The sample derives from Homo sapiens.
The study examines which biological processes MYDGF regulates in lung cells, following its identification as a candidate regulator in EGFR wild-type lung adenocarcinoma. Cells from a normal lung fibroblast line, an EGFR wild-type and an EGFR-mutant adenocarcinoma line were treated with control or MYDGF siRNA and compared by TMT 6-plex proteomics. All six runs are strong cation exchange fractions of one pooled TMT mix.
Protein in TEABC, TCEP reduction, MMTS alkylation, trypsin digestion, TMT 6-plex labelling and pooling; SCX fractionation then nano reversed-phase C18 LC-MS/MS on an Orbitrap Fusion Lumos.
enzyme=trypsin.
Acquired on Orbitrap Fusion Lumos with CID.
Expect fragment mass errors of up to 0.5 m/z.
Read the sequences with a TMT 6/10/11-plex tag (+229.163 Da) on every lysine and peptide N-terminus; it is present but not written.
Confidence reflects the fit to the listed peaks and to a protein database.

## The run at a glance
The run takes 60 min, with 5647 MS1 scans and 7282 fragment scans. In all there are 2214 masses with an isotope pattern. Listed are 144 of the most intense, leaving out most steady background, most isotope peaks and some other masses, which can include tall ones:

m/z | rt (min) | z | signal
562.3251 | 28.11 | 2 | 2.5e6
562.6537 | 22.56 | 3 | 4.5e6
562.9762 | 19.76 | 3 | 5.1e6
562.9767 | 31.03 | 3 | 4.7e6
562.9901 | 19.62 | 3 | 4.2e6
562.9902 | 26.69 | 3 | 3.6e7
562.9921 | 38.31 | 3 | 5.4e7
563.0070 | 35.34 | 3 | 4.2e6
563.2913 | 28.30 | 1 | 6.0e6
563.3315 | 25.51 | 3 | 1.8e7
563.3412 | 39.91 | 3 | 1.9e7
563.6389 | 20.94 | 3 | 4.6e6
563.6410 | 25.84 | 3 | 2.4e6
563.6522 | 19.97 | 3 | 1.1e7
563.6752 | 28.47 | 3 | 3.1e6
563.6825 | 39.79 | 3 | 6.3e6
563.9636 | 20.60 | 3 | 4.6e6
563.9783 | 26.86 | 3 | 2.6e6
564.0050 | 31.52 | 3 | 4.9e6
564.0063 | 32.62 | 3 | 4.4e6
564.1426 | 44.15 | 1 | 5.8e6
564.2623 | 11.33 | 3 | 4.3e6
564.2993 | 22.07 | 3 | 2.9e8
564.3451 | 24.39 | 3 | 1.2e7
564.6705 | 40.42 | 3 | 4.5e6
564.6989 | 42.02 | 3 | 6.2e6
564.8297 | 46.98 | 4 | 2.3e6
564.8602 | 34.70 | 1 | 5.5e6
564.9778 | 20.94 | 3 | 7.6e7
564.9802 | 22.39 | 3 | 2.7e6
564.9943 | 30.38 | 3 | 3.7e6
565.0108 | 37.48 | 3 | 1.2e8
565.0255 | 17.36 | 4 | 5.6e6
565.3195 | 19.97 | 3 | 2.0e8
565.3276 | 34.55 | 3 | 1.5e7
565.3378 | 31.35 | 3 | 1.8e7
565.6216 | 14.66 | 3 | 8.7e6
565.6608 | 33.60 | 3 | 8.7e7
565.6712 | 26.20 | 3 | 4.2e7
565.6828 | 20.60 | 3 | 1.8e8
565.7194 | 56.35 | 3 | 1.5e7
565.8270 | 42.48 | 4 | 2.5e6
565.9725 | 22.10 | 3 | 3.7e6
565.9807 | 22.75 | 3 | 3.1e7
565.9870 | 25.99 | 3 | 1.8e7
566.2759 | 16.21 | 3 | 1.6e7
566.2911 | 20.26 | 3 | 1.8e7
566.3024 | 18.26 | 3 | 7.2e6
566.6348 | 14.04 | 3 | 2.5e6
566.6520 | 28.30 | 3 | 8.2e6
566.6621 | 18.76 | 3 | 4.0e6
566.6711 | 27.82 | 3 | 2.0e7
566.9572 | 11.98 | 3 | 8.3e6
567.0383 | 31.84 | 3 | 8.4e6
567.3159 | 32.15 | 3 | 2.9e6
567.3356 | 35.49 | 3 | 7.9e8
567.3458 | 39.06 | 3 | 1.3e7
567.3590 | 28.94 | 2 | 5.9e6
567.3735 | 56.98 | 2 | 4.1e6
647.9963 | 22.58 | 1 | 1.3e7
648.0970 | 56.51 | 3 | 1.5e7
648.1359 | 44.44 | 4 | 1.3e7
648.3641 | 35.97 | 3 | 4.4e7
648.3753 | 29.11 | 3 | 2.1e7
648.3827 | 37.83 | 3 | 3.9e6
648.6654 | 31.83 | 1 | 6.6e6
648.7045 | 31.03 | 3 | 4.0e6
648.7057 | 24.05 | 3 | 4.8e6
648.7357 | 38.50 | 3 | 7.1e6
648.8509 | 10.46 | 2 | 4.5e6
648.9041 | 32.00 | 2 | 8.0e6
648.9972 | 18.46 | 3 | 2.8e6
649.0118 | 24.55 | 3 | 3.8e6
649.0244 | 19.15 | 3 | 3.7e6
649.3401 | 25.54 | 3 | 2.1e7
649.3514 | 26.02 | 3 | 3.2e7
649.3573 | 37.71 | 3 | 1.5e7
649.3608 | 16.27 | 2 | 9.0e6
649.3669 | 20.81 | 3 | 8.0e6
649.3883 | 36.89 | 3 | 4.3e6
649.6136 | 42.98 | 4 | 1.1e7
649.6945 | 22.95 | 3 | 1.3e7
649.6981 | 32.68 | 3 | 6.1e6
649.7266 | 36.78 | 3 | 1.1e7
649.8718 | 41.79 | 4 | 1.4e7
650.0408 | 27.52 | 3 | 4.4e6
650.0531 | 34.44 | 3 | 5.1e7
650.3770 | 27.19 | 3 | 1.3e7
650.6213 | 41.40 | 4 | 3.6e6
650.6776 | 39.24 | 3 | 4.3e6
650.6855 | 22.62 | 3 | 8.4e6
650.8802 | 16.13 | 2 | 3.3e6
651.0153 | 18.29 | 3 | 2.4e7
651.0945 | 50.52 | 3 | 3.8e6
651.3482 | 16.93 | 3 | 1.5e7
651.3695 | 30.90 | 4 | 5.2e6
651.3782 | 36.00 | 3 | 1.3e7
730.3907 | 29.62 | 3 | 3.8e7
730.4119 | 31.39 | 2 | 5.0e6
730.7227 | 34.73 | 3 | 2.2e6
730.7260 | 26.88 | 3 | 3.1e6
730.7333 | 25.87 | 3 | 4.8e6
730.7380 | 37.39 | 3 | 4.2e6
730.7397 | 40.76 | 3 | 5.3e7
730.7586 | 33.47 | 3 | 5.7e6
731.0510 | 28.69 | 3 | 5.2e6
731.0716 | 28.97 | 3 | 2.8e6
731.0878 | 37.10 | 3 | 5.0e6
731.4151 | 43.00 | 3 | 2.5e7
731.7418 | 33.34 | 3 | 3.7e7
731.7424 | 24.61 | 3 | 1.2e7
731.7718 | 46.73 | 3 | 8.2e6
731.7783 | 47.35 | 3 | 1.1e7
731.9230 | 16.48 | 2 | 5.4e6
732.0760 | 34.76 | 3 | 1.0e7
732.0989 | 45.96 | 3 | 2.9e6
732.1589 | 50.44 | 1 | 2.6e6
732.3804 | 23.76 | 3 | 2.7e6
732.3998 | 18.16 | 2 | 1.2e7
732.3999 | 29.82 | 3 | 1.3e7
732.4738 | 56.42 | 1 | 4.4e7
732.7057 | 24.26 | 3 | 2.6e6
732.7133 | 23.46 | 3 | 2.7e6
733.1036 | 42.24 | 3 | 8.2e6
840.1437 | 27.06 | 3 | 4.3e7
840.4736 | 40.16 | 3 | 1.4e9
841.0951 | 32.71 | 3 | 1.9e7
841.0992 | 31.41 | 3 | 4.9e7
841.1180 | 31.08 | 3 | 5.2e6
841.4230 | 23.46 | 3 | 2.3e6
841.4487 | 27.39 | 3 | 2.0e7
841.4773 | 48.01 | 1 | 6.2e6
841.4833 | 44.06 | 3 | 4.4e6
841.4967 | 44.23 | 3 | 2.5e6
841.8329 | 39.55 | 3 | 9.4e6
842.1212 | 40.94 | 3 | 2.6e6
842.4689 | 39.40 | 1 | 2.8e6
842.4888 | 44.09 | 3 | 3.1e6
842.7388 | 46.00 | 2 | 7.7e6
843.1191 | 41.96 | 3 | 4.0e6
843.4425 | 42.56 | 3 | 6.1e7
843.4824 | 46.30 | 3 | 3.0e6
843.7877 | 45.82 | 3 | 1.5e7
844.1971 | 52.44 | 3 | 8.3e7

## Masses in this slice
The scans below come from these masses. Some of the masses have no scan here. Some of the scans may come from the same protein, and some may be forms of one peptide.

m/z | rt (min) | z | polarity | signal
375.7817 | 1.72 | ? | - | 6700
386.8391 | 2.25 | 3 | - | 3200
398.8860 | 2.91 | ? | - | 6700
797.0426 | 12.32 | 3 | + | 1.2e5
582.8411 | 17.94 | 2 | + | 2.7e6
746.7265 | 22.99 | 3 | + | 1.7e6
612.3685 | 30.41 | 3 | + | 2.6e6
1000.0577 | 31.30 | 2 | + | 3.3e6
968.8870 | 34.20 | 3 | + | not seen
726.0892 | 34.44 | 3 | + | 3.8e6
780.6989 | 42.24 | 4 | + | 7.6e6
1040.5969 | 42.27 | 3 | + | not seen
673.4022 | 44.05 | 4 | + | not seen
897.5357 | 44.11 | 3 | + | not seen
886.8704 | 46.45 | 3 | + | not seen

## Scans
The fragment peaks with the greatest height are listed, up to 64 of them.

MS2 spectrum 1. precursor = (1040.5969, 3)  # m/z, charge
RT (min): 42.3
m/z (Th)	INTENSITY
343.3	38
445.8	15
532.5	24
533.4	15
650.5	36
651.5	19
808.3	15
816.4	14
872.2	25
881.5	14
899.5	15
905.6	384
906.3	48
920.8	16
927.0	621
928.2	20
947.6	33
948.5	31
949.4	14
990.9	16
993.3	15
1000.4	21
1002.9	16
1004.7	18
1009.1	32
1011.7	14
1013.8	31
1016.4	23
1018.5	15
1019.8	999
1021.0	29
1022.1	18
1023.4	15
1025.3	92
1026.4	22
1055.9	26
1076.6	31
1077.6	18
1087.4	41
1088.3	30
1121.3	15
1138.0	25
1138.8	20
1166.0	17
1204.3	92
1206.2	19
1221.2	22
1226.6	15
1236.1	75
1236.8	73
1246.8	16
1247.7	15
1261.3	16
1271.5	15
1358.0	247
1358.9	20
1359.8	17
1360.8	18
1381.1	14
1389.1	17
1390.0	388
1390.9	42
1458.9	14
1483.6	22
First choice: LPPLPVTPGM[+15.9949]EGAGVVIAVGEGVSDRK (confident, 98%)
Protein: Synaptic vesicle membrane protein VAT-1 homolog (VAT1, Q99536)
Interpreted peaks: b1 343.3, y2 532.5, b4 650.5, b4 isotope 651.5, b7 947.6, b19-H2O++ 1013.8, y7 1019.8, y8 1076.6, y8 isotope 1077.6

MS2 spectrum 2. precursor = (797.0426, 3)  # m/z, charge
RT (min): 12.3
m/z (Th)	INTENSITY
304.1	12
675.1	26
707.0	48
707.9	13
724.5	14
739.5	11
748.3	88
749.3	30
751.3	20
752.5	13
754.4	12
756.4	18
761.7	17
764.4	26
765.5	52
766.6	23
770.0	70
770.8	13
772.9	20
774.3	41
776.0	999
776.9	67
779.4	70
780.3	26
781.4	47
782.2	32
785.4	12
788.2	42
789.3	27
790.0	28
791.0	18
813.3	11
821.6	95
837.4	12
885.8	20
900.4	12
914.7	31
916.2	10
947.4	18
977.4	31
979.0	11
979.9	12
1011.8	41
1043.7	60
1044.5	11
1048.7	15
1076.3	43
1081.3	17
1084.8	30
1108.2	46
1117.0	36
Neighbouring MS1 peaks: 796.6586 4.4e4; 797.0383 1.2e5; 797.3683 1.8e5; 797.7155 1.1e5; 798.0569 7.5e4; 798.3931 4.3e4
First choice: GGAGTM[+15.9949]GYKDNDGEEEER (probable, 90%)
Protein: Protein LIAT1 (LIAT1, Q6ZQX7)
Interpreted peaks: b10++ 707.0, y6 748.3, y6 isotope 749.3, b12++ 821.6, b14++ 914.7, y8 977.4, b17++ 1108.2

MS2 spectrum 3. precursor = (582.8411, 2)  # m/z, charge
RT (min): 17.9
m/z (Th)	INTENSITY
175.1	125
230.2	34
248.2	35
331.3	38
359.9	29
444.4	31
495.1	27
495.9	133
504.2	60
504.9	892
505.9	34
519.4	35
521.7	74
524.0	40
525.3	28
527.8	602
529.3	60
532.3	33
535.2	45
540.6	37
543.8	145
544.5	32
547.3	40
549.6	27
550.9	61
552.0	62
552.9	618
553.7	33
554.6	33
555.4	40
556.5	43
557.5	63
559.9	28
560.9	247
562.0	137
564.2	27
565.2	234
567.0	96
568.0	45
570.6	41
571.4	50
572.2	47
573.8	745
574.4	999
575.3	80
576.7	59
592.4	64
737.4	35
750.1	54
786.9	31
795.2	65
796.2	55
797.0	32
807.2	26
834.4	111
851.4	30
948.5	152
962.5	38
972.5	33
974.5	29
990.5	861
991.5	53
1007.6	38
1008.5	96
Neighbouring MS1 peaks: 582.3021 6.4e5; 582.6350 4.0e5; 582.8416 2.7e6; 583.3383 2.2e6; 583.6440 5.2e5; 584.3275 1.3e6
First choice: TLEFNRR (likely, 75%)
Protein: Ribonucleases P/MRP protein subunit POP1 (POP1, Q99575), if the peptide is right
Interpreted peaks: y1 175.1, b2 444.4, b6++ 495.9, b3-H2O 555.4, precursor-H2O++ 573.8, y4 592.4, y6 or b5 834.4, b6-H2O 972.5, b6 990.5, b6 isotope 991.5

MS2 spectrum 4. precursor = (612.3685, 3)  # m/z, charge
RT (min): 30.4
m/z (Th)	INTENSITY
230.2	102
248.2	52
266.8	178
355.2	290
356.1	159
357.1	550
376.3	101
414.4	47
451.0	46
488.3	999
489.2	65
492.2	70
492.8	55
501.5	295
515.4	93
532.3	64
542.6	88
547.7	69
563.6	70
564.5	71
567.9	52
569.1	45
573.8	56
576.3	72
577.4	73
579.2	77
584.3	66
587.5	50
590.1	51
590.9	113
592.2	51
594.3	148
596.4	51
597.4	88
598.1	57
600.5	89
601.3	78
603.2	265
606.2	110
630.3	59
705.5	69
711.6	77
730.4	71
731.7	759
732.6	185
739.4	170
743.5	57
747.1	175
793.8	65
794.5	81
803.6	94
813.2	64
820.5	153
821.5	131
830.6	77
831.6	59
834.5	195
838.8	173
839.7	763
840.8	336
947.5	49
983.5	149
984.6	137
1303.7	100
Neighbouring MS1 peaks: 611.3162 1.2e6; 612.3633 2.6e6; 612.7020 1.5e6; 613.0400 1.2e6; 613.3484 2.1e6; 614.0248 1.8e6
First choice: LAYQELQIDRK (confident, 99%)
Protein: ADP-ribosylation factor GTPase-activating protein 2 (ARFGAP2, Q8N6H7)
Interpreted peaks: y2++ 266.8, y1 376.3, b2 414.4, y6++ 501.5, y2-NH3 515.4, y2 532.3, b3 577.4, b4 705.5, y9++ 711.6, b10++ 730.4, y4-NH3 743.5, y10++ 747.1, b5 834.5, b6 947.5, b9 1303.7

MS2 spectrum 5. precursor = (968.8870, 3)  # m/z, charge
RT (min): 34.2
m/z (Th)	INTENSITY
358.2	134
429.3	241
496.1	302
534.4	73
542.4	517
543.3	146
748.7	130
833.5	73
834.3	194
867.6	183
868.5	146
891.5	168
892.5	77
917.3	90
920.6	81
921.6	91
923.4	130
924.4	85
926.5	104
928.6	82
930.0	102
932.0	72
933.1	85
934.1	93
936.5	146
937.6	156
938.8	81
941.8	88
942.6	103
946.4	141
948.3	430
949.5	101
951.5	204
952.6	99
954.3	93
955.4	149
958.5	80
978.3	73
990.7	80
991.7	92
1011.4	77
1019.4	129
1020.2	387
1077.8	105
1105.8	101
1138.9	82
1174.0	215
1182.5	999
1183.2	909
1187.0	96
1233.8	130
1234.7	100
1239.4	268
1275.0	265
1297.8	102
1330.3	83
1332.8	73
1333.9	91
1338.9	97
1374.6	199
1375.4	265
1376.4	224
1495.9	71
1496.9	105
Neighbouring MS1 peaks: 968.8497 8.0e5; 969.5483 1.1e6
First choice: QAIPLDENEGIYVQDVKTGK (confident, 99%)
Protein: Major vault protein (MVP, Q14764)
Interpreted peaks: b1 358.2, b2 429.3, y5++ 496.1, y3 534.4, b3 542.4, b3 isotope 543.3, y9++ 748.7, y11++ 833.5, b6 867.6, y4 or b14-H2O++ 891.5, y13++ 955.4, b15++ 958.5, y5 990.7, y6 1105.8, y17++ 1182.5, y7 1233.8, y7 isotope 1234.7, y8 1332.8, y9 1495.9

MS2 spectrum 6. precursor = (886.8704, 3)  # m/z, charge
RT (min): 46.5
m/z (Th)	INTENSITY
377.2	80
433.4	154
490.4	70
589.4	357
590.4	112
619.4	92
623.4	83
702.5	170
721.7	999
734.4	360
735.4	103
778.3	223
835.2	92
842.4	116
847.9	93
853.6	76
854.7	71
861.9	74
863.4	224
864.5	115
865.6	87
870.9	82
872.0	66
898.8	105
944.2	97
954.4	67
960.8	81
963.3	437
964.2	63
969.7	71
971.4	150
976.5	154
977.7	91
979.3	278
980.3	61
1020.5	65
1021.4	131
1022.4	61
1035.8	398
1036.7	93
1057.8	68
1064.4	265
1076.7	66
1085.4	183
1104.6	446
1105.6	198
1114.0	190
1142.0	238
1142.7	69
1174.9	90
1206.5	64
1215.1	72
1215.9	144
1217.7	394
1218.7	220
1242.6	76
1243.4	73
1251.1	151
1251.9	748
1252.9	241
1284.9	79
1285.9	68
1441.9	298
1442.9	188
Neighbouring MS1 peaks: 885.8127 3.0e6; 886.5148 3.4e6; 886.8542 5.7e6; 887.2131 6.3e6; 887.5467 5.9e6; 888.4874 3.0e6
First choice: FIEDELQIPVKWIGVGK (confident, 99%)
Protein: Adenylosuccinate synthetase isozyme 2 (ADSS2, P30520)
Interpreted peaks: b1 377.2, y2 433.4, b2 490.4, y4 589.4, y4 isotope 590.4, b3 619.4, y7++ 623.4, y5 702.5, y9++ 721.7, b4 734.4, b4 isotope 735.4, y10++ 778.3, y11++ 842.4, b5 863.4, b5 isotope 864.5, y12++ 898.8, y13++ 963.3, b6 976.5, b6 isotope 977.7, b12++ 979.3, y14++ 1020.5, b13++ 1035.8, b14++ 1064.4, y15++ 1085.4, b7 1104.6, b7 isotope 1105.6, b15++ 1114.0, y16++ or b16++ 1142.0, b8 1217.7, b8 isotope 1218.7, y9 1441.9, y9 isotope 1442.9

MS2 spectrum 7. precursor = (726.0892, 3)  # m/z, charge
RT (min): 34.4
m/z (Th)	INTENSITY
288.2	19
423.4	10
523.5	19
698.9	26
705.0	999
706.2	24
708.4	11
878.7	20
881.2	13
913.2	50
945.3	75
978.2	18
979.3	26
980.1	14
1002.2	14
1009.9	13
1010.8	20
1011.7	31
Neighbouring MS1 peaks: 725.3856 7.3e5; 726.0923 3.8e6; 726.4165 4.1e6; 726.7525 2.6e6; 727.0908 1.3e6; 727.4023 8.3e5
First choice: TM[+15.9949]AVLQIEAEKAELR (probable, 90%)
Protein: NADH dehydrogenase [ubiquinone] 1 beta subcomplex subunit 5, mitochondrial (NDUFB5, O43674)
Interpreted peaks: b13++ 945.3

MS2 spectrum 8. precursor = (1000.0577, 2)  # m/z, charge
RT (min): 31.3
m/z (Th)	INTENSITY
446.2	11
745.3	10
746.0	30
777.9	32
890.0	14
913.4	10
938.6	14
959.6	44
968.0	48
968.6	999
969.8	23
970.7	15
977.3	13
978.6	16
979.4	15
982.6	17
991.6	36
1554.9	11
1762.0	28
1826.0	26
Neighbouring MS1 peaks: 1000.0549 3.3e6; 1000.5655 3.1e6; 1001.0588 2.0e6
First choice: TDKVFEVM[+15.9949]LATDR (possible, 60%)
Protein: Protein-L-isoaspartate(D-aspartate) O-methyltransferase (PCMT1, P22061), if the peptide is right
Interpreted peaks: b2 446.2, y11++ 777.9

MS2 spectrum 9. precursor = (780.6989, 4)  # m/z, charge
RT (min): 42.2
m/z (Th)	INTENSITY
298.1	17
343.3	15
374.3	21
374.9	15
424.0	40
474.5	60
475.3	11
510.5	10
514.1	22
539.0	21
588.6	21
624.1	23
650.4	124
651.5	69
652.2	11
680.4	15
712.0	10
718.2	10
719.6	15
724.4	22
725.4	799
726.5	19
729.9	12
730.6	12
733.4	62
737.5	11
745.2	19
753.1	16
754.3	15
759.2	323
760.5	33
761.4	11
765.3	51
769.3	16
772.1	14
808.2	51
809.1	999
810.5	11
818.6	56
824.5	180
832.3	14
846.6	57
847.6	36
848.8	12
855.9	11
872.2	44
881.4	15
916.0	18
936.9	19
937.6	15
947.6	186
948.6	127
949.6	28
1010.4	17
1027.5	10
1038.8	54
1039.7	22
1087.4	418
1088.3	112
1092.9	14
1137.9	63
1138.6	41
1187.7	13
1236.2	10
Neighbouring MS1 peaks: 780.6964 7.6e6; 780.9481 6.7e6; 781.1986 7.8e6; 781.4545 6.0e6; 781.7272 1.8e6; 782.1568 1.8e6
First choice: LPPLPVTPGM[+15.9949]EGAGVVIAVGEGVSDRK (confident, 99%)
Protein: Synaptic vesicle membrane protein VAT-1 homolog (VAT1, Q99536)
Interpreted peaks: y10++ 624.1, b4 650.4, b4 isotope 651.5, y20+++ 725.4, y21+++ 759.2, y14++ 808.2, y23+++ 824.5, b6 846.6, b6 isotope 847.6, b7 947.6, b7 isotope 948.6, y19++ 1038.8, y20++ 1087.4, y21++ 1137.9

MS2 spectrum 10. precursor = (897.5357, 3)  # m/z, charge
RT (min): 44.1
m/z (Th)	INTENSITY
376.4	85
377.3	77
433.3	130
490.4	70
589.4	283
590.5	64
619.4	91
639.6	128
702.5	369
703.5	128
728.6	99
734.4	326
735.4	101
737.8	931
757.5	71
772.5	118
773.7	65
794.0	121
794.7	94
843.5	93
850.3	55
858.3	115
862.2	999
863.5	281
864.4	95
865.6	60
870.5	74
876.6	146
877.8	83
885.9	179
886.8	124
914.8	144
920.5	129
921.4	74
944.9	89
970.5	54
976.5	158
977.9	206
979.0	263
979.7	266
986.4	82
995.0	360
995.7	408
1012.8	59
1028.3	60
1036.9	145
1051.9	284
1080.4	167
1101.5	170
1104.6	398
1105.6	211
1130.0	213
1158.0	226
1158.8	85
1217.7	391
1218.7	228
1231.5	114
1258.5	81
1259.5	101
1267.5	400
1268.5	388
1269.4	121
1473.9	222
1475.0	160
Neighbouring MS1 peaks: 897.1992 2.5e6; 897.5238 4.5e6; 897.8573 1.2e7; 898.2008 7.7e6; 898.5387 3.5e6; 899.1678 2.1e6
Relative to scan 6, this peptide measures about 32.00 Da heavier. The peaks in common include scan 6's b4, b5, b6, b7, b8, y2, y4 and y5. Moved by the same mass, divided by the ion's charge: scan 6's b12++ to 995.0, b13++ to 1051.9, b14++ to 1080.4, b15++ to 1130.0, y7++ to 639.6.
First choice: FIEDELQIPVKW[+31.9898]IGVGK (probable, 90%)
Protein: Adenylosuccinate synthetase isozyme 2 (ADSS2, P30520)
Interpreted peaks: y1 376.4, y2 433.3, b2 490.4, y4 589.4, y4 isotope 590.5, b3 619.4, y7++ 639.6, y5 702.5, y5 isotope 703.5, b4 734.4, b4 isotope 735.4, y9++ 737.8, y16+++ 772.5, y10++ 794.0, y11++ 858.3, b5 863.5, b5 isotope 864.4, b11++ 885.9, y12++ 914.8, y6 920.5, y6 isotope 921.4, b6 976.5, b12++ 995.0, y14++ 1036.9, b13++ 1051.9, b14++ 1080.4, y15++ 1101.5, b7 1104.6, b7 isotope 1105.6, b15++ 1130.0, y16++ or b16++ 1158.0, b8 1217.7, b8 isotope 1218.7, y9 1473.9, y9 isotope 1475.0

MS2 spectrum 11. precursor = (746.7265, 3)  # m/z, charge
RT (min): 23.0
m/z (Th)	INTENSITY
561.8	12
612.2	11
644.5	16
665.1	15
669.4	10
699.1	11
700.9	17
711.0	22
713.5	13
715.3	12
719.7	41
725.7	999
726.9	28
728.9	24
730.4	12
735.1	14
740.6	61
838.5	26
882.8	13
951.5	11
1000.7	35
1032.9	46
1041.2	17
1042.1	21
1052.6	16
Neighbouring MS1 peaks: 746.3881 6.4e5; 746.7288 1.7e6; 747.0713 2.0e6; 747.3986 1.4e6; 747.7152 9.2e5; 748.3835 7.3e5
First choice: M[+15.9949]RNQPTNVTLSSGFVADR (possible, 60%)
Protein: Ribonucleases P/MRP protein subunit POP1 (POP1, Q99575), if the peptide is right
Interpreted peaks: y8 838.5, b17++ 1032.9

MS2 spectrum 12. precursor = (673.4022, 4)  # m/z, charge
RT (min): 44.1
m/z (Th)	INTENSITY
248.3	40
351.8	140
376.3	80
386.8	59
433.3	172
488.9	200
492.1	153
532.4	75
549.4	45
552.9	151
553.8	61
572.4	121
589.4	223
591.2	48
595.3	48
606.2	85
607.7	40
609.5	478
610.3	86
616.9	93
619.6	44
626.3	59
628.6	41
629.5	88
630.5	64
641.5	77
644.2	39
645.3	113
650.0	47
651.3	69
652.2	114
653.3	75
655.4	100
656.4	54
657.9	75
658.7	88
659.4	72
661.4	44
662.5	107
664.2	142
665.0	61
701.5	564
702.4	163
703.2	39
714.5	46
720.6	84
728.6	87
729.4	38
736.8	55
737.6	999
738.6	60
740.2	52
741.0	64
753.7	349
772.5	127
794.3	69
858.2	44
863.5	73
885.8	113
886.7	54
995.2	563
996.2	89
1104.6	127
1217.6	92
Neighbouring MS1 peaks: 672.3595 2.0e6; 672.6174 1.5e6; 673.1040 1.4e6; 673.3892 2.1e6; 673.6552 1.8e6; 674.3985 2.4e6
Same neutral mass as scan 10, in a different charge state and at about the same time. Shared peaks include scan 10's b12++, y1, y2, y4, y9++, y10++, y11++ and y16+++.
First choice: FIEDELQIPVKW[+31.9898]IGVGK (probable, 90%)
Protein: Adenylosuccinate synthetase isozyme 2 (ADSS2, P30520)
Interpreted peaks: y5++ 351.8, y1 376.3, y2 433.3, b6++ 488.9, y9+++ 492.1, y3 532.4, b7++ 552.9, y11+++ or y4-NH3 572.4, y4 589.4, b8++ 609.5, b9++ 657.9, y9++ 737.6, y16+++ 772.5, y10++ 794.3, y11++ 858.2, b5 863.5, b12++ 995.2, b7 1104.6, b8 1217.6

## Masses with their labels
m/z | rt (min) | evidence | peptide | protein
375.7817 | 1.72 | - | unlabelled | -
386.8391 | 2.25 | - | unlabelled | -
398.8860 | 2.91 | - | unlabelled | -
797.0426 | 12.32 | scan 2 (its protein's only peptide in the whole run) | GGAGTM[+15.9949]GYKDNDGEEEER | LIAT1 (rests on one peptide)
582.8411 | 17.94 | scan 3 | TLEFNRR (uncertain) | POP1, if the peptide is right
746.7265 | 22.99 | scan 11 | M[+15.9949]RNQPTNVTLSSGFVADR (uncertain) | POP1, if the peptide is right
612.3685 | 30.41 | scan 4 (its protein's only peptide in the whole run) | LAYQELQIDRK | ARFGAP2 (rests on one peptide)
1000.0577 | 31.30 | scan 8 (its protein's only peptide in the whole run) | TDKVFEVM[+15.9949]LATDR (uncertain) | PCMT1, if the peptide is right (rests on one peptide)
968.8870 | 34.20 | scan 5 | QAIPLDENEGIYVQDVKTGK | MVP
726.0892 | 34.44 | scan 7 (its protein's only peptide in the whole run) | TM[+15.9949]AVLQIEAEKAELR | NDUFB5 (rests on one peptide)
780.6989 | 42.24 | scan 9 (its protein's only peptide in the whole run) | LPPLPVTPGM[+15.9949]EGAGVVIAVGEGVSDRK | VAT1 (rests on one peptide)
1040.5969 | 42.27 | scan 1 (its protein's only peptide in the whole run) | LPPLPVTPGM[+15.9949]EGAGVVIAVGEGVSDRK | VAT1 (rests on one peptide)
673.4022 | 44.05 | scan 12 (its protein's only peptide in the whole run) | FIEDELQIPVKW[+31.9898]IGVGK | ADSS2 (rests on one peptide)
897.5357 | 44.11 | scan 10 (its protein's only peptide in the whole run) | FIEDELQIPVKW[+31.9898]IGVGK | ADSS2 (rests on one peptide)
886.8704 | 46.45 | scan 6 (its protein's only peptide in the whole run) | FIEDELQIPVKWIGVGK | ADSS2 (rests on one peptide)